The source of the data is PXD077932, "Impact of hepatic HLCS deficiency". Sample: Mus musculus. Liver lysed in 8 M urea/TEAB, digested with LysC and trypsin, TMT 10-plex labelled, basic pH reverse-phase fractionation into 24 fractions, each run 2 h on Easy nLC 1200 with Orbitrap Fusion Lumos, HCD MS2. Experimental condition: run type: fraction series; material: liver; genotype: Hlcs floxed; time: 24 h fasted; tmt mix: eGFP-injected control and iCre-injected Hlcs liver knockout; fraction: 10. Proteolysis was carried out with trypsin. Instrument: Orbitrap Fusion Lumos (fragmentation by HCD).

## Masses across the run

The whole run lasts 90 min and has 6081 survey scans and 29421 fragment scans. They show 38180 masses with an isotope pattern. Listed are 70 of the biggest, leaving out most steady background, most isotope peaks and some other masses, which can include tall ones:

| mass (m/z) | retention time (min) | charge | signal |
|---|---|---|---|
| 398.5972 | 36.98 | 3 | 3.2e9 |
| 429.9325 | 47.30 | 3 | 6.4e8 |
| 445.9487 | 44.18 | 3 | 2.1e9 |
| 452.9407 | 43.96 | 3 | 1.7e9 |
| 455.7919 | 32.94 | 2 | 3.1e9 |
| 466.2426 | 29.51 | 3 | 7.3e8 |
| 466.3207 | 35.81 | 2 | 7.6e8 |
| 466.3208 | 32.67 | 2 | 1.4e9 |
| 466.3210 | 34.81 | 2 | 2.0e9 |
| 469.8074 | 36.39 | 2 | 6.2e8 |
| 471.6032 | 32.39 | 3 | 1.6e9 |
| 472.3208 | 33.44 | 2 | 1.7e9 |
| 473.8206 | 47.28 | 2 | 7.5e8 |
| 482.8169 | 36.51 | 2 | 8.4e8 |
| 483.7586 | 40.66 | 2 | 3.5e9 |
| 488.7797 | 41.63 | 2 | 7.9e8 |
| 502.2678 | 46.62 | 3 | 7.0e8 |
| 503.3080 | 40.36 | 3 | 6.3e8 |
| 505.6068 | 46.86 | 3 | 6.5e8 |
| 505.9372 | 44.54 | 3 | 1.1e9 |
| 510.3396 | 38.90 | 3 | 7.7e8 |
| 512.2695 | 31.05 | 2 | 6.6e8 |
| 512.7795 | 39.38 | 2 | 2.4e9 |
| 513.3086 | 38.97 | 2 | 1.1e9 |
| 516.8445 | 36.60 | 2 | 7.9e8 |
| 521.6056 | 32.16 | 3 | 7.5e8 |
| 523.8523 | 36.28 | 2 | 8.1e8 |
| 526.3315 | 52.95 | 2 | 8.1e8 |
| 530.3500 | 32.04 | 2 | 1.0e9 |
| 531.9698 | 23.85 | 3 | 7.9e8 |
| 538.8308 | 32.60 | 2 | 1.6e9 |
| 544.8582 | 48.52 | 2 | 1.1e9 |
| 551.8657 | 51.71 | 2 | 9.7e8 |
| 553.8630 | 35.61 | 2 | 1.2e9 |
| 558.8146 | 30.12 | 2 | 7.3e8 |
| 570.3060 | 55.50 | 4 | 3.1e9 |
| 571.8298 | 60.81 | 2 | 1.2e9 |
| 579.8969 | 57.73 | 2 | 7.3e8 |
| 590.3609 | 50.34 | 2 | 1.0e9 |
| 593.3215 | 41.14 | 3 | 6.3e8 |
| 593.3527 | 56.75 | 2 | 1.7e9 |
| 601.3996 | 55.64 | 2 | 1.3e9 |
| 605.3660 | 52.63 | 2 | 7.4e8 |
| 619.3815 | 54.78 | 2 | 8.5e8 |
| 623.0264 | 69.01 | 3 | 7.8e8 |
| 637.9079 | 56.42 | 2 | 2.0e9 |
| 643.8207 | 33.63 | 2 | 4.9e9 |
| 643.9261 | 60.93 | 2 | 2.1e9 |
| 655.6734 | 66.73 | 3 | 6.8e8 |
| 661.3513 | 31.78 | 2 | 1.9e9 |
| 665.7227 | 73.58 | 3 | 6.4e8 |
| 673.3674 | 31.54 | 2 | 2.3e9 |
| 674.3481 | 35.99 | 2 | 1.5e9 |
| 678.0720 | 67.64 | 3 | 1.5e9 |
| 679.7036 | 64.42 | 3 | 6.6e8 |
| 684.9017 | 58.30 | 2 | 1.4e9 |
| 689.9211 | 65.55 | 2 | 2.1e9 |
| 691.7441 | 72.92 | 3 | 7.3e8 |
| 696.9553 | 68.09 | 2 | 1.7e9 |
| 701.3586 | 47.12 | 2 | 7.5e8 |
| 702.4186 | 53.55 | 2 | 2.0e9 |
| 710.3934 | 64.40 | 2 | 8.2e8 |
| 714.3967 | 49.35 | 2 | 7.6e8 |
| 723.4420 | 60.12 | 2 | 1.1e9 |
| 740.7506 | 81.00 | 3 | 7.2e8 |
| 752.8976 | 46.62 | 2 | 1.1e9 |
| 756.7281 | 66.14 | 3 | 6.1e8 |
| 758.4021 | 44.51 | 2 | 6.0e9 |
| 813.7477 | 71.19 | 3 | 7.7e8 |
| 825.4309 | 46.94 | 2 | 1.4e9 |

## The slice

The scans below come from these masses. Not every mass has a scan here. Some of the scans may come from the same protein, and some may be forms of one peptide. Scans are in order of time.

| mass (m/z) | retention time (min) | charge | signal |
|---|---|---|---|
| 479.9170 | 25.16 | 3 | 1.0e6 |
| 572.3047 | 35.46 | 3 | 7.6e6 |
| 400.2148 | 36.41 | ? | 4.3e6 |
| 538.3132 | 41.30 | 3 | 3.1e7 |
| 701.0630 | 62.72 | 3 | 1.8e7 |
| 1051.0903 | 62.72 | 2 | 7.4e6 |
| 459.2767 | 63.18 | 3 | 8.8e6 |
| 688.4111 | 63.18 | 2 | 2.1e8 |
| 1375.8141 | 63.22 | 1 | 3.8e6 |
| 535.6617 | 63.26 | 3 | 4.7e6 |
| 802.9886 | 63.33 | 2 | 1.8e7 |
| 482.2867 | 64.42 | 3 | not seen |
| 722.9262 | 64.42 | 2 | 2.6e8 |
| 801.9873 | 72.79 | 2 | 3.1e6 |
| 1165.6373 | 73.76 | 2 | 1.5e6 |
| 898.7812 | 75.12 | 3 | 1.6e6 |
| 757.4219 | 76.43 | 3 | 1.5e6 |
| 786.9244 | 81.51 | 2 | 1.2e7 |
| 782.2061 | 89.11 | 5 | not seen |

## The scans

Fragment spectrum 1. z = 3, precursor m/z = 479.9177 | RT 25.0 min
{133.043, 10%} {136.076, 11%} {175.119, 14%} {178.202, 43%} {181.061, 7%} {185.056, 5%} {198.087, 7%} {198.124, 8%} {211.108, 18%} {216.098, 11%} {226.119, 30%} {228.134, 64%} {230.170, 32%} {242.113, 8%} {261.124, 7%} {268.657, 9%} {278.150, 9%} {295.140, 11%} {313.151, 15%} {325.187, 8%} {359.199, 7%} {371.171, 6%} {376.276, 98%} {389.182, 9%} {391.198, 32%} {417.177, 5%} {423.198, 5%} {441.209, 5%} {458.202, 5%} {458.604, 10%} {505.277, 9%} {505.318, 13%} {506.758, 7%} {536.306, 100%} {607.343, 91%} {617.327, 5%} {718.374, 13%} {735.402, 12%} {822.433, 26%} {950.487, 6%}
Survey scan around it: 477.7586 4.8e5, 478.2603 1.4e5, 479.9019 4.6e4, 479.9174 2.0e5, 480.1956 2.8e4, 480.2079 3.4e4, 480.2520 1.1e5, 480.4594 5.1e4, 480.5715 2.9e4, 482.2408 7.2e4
Interpreted peaks:
376.28: y1 +K(+229.16)
536.31: y2 +C(+57.02)
268.66: y2²⁺
607.34: y3 +A
735.40: y4 +Q
822.43: y5 +S
950.49: y6 +Q
228.13: b2 +VQ
391.20: b3 +Y
718.37: y4-NH3
211.11: b2-NH3
198.09: internal-QS-H2O
198.12: internal-PQ-CO
216.10: internal-QS
226.12: internal-PQ
261.12: internal-YP
295.14: internal-PQS-H2O
313.15: internal-PQS
389.18: internal-QYP
441.21: internal-PQSQ
133.04: Imm-C(cam)
136.08: Imm-Y
230.17: cleaved tag
Possible identities: {"VQYPQSQAC(+57.02)K(+229.16)": "confident, 99%"}
From: Cytoplasmic dynein 1 heavy chain 1 (Dync1h1, Q9JHU4)

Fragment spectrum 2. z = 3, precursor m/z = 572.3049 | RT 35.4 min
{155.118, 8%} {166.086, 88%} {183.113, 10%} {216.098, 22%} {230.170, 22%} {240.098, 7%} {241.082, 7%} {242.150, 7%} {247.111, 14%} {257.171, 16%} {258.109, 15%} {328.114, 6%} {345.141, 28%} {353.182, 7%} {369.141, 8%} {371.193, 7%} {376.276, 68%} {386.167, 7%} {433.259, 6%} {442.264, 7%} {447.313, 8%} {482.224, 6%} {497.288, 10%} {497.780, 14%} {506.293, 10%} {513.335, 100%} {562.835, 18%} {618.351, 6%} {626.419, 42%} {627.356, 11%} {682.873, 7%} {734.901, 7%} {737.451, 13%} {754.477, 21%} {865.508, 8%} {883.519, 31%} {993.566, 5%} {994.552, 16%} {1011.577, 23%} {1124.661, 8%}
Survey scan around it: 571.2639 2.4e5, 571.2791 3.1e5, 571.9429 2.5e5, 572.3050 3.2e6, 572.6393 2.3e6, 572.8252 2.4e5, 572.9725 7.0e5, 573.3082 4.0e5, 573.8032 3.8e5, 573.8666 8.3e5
Interpreted peaks:
376.28: y1 +K(+229.16)
513.34: y2 +H
257.17: y2²⁺
626.42: y3 +L
754.48: y4 +Q
883.52: y5 +E
442.26: y5²⁺
1011.58: y6 +Q
506.29: y6²⁺
1124.66: y7 +I
562.84: y7²⁺
627.36: y8²⁺ +E
734.90: y10²⁺ +SQ
247.11: b2 +VM(+15.99)
737.45: y4-NH3
865.51: y5-H2O
433.26: y5-H2O²⁺
993.57: y6-H2O
994.55: y6-NH3
497.29: y6-H2O²⁺
497.78: y6-NH3²⁺
618.35: y8-H2O²⁺
682.87: y9-NH3²⁺
183.11: b2-CH4SO
216.10: internal-SQ
240.10: internal-QE-H2O
242.15: internal-IQ
258.11: internal-QE
345.14: internal-SQE
353.18: internal-QEI-H2O
371.19: internal-QEI
386.17: internal-QEQ
230.17: cleaved tag
Possible identities: {"VM(+15.99)SQEIQEQLHK(+229.16)": "confident, 99%"}
From: Cytoplasmic dynein 1 heavy chain 1 (Dync1h1, Q9JHU4)

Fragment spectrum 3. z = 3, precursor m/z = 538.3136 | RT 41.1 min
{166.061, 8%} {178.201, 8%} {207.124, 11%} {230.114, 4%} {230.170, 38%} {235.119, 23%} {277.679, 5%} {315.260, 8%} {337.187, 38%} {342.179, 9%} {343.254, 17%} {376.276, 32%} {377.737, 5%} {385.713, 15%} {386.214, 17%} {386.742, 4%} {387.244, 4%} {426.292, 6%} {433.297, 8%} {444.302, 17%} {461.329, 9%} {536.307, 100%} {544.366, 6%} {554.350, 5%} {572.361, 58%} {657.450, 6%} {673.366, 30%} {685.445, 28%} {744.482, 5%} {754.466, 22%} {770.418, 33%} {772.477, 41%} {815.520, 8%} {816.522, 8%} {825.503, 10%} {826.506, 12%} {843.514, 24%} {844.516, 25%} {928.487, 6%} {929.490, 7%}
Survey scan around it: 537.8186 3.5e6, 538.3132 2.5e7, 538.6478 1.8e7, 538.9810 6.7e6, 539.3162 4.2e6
Interpreted peaks:
376.28: y1 +K(+229.16)
536.31: y2 +C(+57.02)
673.37: y3 +H
337.19: y3²⁺
770.42: y4 +P
385.71: y4²⁺
928.49: y6 +SA
343.25: b1 +(+229.16)-I
444.30: b2 +T
572.36: b3 +Q
685.45: b4 +L
772.48: b5 +S
843.51: b6 +A
426.29: b2-H2O
554.35: b3-H2O
754.47: b5-H2O
825.50: b6-H2O
315.26: a1
544.37: a3
657.45: a4
744.48: a5
815.52: a6
207.12: internal-PH-CO
230.11: internal-TQ
235.12: internal-PH
230.17: cleaved tag
844.52: b6 M+1
Possible identities: {"(+229.16)-ITQLSAPHC(+57.02)K(+229.16)": "confident, 99%"}
From: 2-aminomuconic semialdehyde dehydrogenase (Aldh8a1, Q8BH00)

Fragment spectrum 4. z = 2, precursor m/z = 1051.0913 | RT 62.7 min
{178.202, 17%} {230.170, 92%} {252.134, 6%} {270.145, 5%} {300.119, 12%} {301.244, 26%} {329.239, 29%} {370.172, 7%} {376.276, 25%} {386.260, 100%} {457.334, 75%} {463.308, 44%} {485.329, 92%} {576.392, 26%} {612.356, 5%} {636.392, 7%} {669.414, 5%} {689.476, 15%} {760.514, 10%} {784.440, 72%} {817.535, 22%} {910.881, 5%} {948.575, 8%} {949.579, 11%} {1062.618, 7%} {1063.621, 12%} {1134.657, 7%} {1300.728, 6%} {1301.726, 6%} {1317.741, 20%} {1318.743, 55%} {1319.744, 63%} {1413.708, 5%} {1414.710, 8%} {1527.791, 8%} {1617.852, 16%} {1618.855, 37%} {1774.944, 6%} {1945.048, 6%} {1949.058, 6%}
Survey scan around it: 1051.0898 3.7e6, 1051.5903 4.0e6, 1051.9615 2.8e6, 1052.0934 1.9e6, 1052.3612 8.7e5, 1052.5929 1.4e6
Interpreted peaks:
376.28: y1 +K(+229.16)
463.31: y2 +S
576.39: y3 +I
689.48: y4 +L
760.51: y5 +A
817.54: y6 +G
948.58: y7 +M
1062.62: y8 +N
1317.74: y11 +PSA
329.24: b1 +(+229.16)-V
386.26: b2 +G
485.33: b3 +V
669.41: b5 +PS
784.44: b6 +D
301.24: a1
457.33: a3
300.12: internal-PSD
370.17: internal-PSAN
230.17: cleaved tag
Possible identities: {"(+229.16)-VGVPSDPSANMGALISK(+229.16)": "confident, 99%"}
From: 2-aminomuconic semialdehyde dehydrogenase (Aldh8a1, Q8BH00)

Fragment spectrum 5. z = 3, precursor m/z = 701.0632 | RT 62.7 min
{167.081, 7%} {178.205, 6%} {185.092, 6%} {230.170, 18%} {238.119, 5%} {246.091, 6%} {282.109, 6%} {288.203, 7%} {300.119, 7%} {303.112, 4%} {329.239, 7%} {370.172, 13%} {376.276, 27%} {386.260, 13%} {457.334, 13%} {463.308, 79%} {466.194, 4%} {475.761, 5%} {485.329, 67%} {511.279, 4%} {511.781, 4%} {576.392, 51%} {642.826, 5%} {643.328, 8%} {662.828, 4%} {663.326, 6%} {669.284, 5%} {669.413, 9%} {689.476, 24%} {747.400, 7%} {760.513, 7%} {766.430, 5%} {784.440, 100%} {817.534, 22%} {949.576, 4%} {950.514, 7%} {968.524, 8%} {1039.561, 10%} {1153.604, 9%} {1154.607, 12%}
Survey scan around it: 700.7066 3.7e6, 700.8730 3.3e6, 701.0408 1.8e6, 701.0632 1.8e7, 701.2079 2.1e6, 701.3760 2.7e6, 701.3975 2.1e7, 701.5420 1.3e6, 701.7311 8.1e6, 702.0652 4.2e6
The same neutral mass as scan 4, at another charge and at about the same time. The peaks in common include scan 4's b5, b6, y1, y2, y3, y4, y5 and y6.
Interpreted peaks:
376.28: y1 +K(+229.16)
463.31: y2 +S
576.39: y3 +I
689.48: y4 +L
760.51: y5 +A
817.53: y6 +G
329.24: b1 +(+229.16)-V
386.26: b2 +G
485.33: b3 +V
669.41: b5 +PS
784.44: b6 +D
968.52: b8 +PS
1039.56: b9 +A
1153.60: b10 +N
766.43: b6-H2O
950.51: b8-H2O
457.33: a3
167.08: internal-PS-H2O
185.09: internal-PS
246.09: internal-NM
282.11: internal-PSD-H2O
300.12: internal-PSD
303.11: internal-NMG
370.17: internal-PSAN
230.17: cleaved tag
1154.61: b10 M+1
Possible identities: {"(+229.16)-VGVPSDPSANMGALISK(+229.16)": "confident, 99%"}
From: 2-aminomuconic semialdehyde dehydrogenase (Aldh8a1, Q8BH00)

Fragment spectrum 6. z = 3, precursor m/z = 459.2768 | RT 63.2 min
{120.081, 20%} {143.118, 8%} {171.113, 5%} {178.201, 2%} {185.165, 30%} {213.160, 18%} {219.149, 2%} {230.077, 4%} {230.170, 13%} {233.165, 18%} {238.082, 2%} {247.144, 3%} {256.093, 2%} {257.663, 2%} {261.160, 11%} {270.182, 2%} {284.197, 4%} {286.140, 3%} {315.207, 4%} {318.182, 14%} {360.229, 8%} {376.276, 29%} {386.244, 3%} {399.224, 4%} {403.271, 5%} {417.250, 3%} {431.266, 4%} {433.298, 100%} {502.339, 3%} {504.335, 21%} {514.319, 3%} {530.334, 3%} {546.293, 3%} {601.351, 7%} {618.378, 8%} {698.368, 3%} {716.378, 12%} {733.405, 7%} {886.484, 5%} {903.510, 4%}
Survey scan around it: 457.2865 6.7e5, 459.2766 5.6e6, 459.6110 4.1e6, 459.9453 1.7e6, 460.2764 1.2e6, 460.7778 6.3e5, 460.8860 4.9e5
Interpreted peaks:
376.28: y1 +K(+229.16)
433.30: y2 +G
504.34: y3 +A
618.38: y4 +N
733.41: y5 +D
903.51: y7 +GL
213.16: b2 +LV
360.23: b3 +F
530.33: b5 +LG
601.35: y4-NH3
716.38: y5-NH3
886.48: y7-NH3
185.17: a2
502.34: a5
143.12: internal-LG-CO
171.11: internal-LG
219.15: internal-VF-CO
230.08: internal-DN
233.17: internal-FL-CO
247.14: internal-VF
261.16: internal-FL
284.20: internal-LGL
286.14: internal-GLD
318.18: internal-FLG
399.22: internal-LGLD
417.25: internal-VFLG
431.27: internal-FLGL
120.08: Imm-F
230.17: cleaved tag
Possible identities: {"LVFLGLDNAGK(+229.16)": "confident, 99%"}
From: Small COPII coat GTPase SAR1B (Sar1b, Q9CQC9) (or a close relative)

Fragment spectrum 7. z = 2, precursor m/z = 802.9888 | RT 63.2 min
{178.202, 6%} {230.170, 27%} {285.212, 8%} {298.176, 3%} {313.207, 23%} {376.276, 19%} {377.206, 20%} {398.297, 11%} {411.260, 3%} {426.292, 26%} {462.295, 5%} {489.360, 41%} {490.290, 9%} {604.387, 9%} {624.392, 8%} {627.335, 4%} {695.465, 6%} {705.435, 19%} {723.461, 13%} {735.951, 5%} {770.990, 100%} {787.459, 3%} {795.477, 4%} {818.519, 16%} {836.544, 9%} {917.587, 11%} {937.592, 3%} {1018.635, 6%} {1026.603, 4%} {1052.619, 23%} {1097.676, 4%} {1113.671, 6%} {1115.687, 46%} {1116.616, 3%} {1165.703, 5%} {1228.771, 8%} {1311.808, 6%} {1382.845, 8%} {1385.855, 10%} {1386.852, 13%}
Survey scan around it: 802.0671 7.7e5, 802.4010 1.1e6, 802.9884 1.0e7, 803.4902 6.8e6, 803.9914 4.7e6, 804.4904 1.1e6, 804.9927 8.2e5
Interpreted peaks:
376.28: y1 +K(+229.16)
489.36: y2 +I
604.39: y3 +D
705.44: y4 +T
818.52: y5 +I
917.59: y6 +V
1018.64: y7 +T
1115.69: y8 +P
1228.77: y9 +L
377.21: b1 +(+229.16)-M(+15.99)
490.29: b2 +L
787.46: b5 +PTV
1116.62: b8 +ITD
1097.68: y8-H2O
426.29: b2-CH4SO
624.39: b4-CH4SO
723.46: b5-CH4SO
836.54: b6-CH4SO
937.59: b7-CH4SO
1052.62: b8-CH4SO
1165.70: b9-CH4SO
462.30: a2
770.99: prec-CH4SO²⁺
298.18: internal-PTV
411.26: internal-LPTV
627.34: internal-PTVITD
230.17: cleaved tag
Possible identities: {"(+229.16)-M(+15.99)LPTVITDIK(+229.16)": "confident, 99%"}
From: 2-aminomuconic semialdehyde dehydrogenase (Aldh8a1, Q8BH00)

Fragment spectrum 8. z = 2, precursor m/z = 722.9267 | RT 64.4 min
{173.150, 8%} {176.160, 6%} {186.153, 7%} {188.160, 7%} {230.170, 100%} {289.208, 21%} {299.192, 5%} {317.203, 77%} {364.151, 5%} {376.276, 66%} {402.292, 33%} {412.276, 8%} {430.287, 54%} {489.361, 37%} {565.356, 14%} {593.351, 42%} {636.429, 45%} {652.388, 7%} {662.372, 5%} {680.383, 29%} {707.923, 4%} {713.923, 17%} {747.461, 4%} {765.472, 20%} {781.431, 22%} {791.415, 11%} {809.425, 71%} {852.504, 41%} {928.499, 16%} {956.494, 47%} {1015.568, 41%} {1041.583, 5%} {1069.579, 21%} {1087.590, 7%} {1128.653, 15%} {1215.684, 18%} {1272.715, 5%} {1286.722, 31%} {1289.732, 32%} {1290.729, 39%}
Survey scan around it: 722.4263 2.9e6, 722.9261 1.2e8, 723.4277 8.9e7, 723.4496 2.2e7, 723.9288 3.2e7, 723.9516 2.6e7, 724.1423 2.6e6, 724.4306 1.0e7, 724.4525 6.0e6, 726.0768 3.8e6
Interpreted peaks:
376.28: y1 +K(+229.16)
489.36: y2 +L
636.43: y3 +F
765.47: y4 +E
852.50: y5 +S
1015.57: y6 +Y
1128.65: y7 +I
317.20: b1 +(+229.16)-S
430.29: b2 +I
593.35: b3 +Y
680.38: b4 +S
809.43: b5 +E
956.49: b6 +F
1069.58: b7 +L
747.46: y4-H2O
412.28: b2-H2O
662.37: b4-H2O
791.42: b5-H2O
289.21: a1
402.29: a2
565.36: a3
652.39: a4
781.43: a5
928.50: a6
1041.58: a7
713.92: prec-H2O²⁺
364.15: internal-SEF
230.17: cleaved tag
Possible identities: {"(+229.16)-SIYSEFLK(+229.16)": "confident, 99%"}
From: 2-aminomuconic semialdehyde dehydrogenase (Aldh8a1, Q8BH00)

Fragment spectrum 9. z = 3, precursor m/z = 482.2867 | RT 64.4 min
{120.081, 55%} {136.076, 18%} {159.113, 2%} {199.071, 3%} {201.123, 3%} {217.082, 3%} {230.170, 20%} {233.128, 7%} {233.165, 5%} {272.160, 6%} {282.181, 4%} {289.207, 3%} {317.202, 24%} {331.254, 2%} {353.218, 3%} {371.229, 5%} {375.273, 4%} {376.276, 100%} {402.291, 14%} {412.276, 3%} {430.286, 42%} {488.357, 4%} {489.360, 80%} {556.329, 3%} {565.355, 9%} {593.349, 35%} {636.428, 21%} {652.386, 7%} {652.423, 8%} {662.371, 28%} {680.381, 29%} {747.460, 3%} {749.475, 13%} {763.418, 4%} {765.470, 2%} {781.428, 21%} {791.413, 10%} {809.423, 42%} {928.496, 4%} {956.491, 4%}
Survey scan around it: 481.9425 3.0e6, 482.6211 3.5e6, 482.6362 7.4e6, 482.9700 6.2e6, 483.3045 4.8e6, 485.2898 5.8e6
Same neutral mass as scan 8, at another charge and at about the same time. Recurring here: scan 8's b3, b4, b5, b6, y1, y2, y3 and y4.
Interpreted peaks:
376.28: y1 +K(+229.16)
489.36: y2 +L
636.43: y3 +F
765.47: y4 +E
317.20: b1 +(+229.16)-S
430.29: b2 +I
593.35: b3 +Y
680.38: b4 +S
809.42: b5 +E
956.49: b6 +F
747.46: y4-H2O
412.28: b2-H2O
662.37: b4-H2O
791.41: b5-H2O
289.21: a1
402.29: a2
565.36: a3
652.39: a4
781.43: a5
928.50: a6
199.07: internal-SE-H2O
217.08: internal-SE
120.08: Imm-F
136.08: Imm-Y
230.17: cleaved tag
Possible identities: {"(+229.16)-SIYSEFLK(+229.16)": "confident, 99%"}
From: 2-aminomuconic semialdehyde dehydrogenase (Aldh8a1, Q8BH00)

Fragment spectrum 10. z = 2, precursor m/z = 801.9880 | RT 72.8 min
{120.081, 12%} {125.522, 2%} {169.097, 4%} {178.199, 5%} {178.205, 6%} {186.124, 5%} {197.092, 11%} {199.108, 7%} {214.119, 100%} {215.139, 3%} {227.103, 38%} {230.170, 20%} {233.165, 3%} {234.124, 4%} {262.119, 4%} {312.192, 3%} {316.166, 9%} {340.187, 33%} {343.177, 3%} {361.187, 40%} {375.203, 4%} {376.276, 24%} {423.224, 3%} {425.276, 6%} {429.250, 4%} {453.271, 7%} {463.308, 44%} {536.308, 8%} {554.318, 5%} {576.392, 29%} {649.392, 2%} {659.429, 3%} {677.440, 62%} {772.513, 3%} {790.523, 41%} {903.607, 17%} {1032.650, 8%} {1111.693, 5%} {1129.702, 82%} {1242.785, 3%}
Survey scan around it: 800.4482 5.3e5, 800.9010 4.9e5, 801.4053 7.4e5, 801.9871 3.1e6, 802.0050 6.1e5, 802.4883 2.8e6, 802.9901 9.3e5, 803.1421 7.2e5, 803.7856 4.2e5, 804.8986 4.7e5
Interpreted peaks:
376.28: y1 +K(+229.16)
463.31: y2 +S
576.39: y3 +L
677.44: y4 +T
790.52: y5 +I
903.61: y6 +I
1032.65: y7 +E
1129.70: y8 +P
1242.79: y9 +L
214.12: b2 +VN
361.19: b3 +F
659.43: y4-H2O
772.51: y5-H2O
1111.69: y8-H2O
197.09: b2-NH3
343.18: b3-H2O
186.12: a2
199.11: internal-PE-CO
215.14: internal-IT
227.10: internal-PE
234.12: internal-NF-CO
262.12: internal-NF
340.19: internal-LPE
375.20: internal-NFL
453.27: internal-LPEI
554.32: internal-PEIIT
120.08: Imm-F
230.17: cleaved tag
Possible identities: {"VNFLPEIITLSK(+229.16)": "confident, 99%"}
From: Cytoplasmic dynein 1 heavy chain 1 (Dync1h1, Q9JHU4)

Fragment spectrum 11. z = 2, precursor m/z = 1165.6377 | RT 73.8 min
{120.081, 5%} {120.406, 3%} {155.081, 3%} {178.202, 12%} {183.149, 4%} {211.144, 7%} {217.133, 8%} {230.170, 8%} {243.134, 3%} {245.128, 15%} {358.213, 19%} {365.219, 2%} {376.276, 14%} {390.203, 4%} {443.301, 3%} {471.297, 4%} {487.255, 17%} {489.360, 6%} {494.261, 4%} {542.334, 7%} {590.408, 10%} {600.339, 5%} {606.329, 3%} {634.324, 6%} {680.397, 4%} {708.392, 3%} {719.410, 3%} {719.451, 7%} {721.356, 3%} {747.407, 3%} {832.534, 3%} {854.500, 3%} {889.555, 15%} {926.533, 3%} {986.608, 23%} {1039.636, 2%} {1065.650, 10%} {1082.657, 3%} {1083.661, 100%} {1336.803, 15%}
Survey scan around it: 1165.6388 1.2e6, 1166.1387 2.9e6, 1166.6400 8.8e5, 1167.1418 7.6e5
Interpreted peaks:
376.28: y1 +K(+229.16)
489.36: y2 +L
590.41: y3 +T
719.45: y4 +E
832.53: y5 +L
889.56: y6 +G
986.61: y7 +P
1083.66: y8 +P
1336.80: y11 +PGV
211.14: b2 +IP
358.21: b3 +F
471.30: b4 +L
600.34: b5 +E
747.41: b6 +F
1065.65: y8-H2O
183.15: a2
443.30: a4
719.41: a6
155.08: internal-PG
217.13: internal-PF-CO
243.13: internal-LE
245.13: internal-PF
365.22: internal-PPGL
390.20: internal-FLE
487.26: internal-PFLE
494.26: internal-PPGLE
634.32: internal-PFLEF
721.36: internal-PFLEFS
120.08: Imm-F
230.17: cleaved tag
Possible identities: {"IPFLEFSC(+57.02)PGVPPGLETLK(+229.16)": "confident, 99%"}
From: Sulfotransferase 1A1 (Sult1a1, P52840)

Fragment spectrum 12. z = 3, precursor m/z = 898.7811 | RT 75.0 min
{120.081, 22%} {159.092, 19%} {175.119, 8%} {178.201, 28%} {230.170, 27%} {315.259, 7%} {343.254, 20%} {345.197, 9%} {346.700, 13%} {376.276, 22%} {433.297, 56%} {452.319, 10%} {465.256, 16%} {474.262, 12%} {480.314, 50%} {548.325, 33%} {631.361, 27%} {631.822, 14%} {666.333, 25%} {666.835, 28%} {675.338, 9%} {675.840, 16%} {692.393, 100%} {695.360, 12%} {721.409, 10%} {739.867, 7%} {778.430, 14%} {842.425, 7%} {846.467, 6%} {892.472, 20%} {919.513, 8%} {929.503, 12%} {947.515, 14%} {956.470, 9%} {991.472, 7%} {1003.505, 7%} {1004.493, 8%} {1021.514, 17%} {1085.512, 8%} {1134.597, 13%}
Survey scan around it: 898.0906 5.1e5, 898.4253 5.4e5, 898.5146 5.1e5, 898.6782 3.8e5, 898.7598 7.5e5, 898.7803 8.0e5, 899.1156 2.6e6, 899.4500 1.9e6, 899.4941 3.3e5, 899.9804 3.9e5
Interpreted peaks:
376.28: y1 +K(+229.16)
433.30: y2 +G
548.33: y3 +D
695.36: y4 +M(+15.99)
842.43: y5 +F
956.47: y6 +N
1085.51: y7 +E
343.25: b1 +(+229.16)-L
480.31: b2 +H
692.39: b4 +PD
346.70: b4²⁺
846.47: b6 +PG
947.52: b7 +T
474.26: b7²⁺
631.82: b9²⁺ +WE
675.34: b10²⁺ +S
631.36: y4-CH4SO
778.43: y5-CH4SO
892.47: y6-CH4SO
1021.51: y7-CH4SO
1134.60: y8-CH4SO
929.50: b7-H2O
465.26: b7-H2O²⁺
666.33: b10-H2O²⁺
739.87: b11-H2O²⁺
315.26: a1
452.32: a2
120.08: Imm-F
159.09: Imm-W
230.17: cleaved tag
666.84: b10-H2O²⁺ M+1
Possible identities: {"(+229.16)-LHPDPGTWESFLENFM(+15.99)DGK(+229.16)": "confident, 99%"}
From: Sulfotransferase 1A1 (Sult1a1, P52840)

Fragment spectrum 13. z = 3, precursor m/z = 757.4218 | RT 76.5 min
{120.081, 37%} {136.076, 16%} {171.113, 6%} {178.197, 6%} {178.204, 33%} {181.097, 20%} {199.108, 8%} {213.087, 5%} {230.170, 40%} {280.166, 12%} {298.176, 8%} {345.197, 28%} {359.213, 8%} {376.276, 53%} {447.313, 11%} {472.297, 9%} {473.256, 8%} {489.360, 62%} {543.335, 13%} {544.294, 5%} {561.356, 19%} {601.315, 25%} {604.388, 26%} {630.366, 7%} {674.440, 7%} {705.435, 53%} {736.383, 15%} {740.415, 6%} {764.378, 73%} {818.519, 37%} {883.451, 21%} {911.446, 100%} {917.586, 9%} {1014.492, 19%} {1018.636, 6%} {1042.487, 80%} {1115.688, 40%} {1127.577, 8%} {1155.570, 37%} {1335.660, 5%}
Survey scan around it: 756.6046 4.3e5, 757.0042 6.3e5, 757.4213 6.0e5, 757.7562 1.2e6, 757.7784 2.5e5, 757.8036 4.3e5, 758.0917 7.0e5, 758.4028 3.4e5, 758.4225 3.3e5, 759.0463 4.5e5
Relative to scan 7, the neutral mass is about 665.28 Da heavier. Shared peaks include scan 7's y1, y2, y3, y4, y5, y6, y7 and y8. Moved by the same mass: scan 7's b1 to 1042.49 (b7 here), b2 to 1155.57 (b8 here).
Interpreted peaks:
376.28: y1 +K(+229.16)
489.36: y2 +I
604.39: y3 +D
705.44: y4 +T
818.52: y5 +I
917.59: y6 +V
1018.64: y7 +T
1115.69: y8 +P
345.20: b1 +(+229.16)-N(+0.98)
473.26: b2 +Q
544.29: b3 +A
601.32: b4 +G
764.38: b5 +Y
911.45: b6 +F
1042.49: b7 +M
1155.57: b8 +L
1335.66: b10-H2O
736.38: a5
883.45: a6
1014.49: a7
1127.58: a8
171.11: internal-PT-CO
181.10: internal-PT-H2O
199.11: internal-PT
280.17: internal-PTV-H2O
298.18: internal-PTV
120.08: Imm-F
136.08: Imm-Y
230.17: cleaved tag
Possible identities: {"(+229.16)-N(+0.98)QAGYFMLPTVITDIK(+229.16)": "confident, 99%"}
From: 2-aminomuconic semialdehyde dehydrogenase (Aldh8a1, Q8BH00)

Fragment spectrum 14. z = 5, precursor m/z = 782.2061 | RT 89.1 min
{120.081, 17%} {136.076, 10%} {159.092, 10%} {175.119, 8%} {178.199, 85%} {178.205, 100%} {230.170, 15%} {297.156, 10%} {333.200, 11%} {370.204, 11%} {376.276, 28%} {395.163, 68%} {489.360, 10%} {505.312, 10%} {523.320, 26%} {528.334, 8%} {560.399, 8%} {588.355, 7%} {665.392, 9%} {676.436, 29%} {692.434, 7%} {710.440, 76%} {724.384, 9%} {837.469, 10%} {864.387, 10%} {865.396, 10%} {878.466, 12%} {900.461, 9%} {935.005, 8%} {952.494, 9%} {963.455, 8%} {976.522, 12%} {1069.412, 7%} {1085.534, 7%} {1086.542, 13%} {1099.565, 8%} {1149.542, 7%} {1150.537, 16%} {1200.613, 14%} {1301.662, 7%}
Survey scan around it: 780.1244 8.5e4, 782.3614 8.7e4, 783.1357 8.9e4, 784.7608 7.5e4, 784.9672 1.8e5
Interpreted peaks:
175.12: y1 +R
724.38: y7
837.47: y8 +L
952.49: y9 +D
1099.57: y10 +F
1200.61: y11 +T
1301.66: y12 +T
528.33: b3 +(+229.16)-LGQ
665.39: b4 +H
333.20: b4²⁺
878.47: b14²⁺
935.01: b15²⁺ +L
976.52: b16-H2O²⁺
120.08: Imm-F
230.17: cleaved tag
Possible identities: {"(+229.16)-LGQHVPTLHPTSEELTIAGM(+15.99)TFTTFDLGGHVQAR": "probable, 90%"}
From: Small COPII coat GTPase SAR1B (Sar1b, Q9CQC9)

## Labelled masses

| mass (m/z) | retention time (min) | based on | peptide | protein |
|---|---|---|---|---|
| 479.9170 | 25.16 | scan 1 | VQYPQSQAC(+57.02)K(+229.16) | Dync1h1 |
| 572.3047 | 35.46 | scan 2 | VM(+15.99)SQEIQEQLHK(+229.16) | Dync1h1 |
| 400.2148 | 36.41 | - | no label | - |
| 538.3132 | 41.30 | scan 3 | (+229.16)-ITQLSAPHC(+57.02)K(+229.16) | Aldh8a1 |
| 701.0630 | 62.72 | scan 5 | (+229.16)-VGVPSDPSANMGALISK(+229.16) | Aldh8a1 |
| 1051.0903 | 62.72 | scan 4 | (+229.16)-VGVPSDPSANMGALISK(+229.16) | Aldh8a1 |
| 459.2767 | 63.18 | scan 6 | LVFLGLDNAGK(+229.16) | Sar1b (or a close relative) |
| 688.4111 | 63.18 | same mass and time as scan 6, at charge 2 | LVFLGLDNAGK(+229.16) | Sar1b (or a close relative) |
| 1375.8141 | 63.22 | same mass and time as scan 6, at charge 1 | LVFLGLDNAGK(+229.16) | Sar1b (or a close relative) |
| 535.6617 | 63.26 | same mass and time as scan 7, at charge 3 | (+229.16)-M(+15.99)LPTVITDIK(+229.16) | Aldh8a1 |
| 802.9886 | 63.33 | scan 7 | (+229.16)-M(+15.99)LPTVITDIK(+229.16) | Aldh8a1 |
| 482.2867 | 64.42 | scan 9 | (+229.16)-SIYSEFLK(+229.16) | Aldh8a1 |
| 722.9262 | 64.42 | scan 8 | (+229.16)-SIYSEFLK(+229.16) | Aldh8a1 |
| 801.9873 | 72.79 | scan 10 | VNFLPEIITLSK(+229.16) | Dync1h1 |
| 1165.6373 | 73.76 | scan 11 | IPFLEFSC(+57.02)PGVPPGLETLK(+229.16) | Sult1a1 |
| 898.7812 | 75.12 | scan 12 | (+229.16)-LHPDPGTWESFLENFM(+15.99)DGK(+229.16) | Sult1a1 |
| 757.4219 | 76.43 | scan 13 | (+229.16)-N(+0.98)QAGYFMLPTVITDIK(+229.16) | Aldh8a1 |
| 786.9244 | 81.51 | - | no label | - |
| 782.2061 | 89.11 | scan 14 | (+229.16)-LGQHVPTLHPTSEELTIAGM(+15.99)TFTTFDLGGHVQAR | Sar1b |

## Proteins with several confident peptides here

- Scans 1, 2 and 10: 3 peptides of Cytoplasmic dynein 1 heavy chain 1 (Dync1h1, Q9JHU4). These scans cover residues 623-632, 735-746 and 3253-3264 of its 4644 residues.
- Scans 3, 4, 5, 7, 8, 9 and 13: 5 peptides of 2-aminomuconic semialdehyde dehydrogenase (Aldh8a1, Q8BH00). These scans cover residues 239-248, 298-305, 316-332 and 367-382 of its 487 residues.
- Scans 6 and 14: 2 peptides of Small COPII coat GTPase SAR1B (Sar1b, Q9CQC9). These scans cover residues 28-38 and 50-83 of its 198 residues. 1 of the peptides could also come from a close relative.
- Scans 11 and 12: 2 peptides of Sulfotransferase 1A1 (Sult1a1, P52840). These scans cover residues 75-93 and 144-162 of its 291 residues.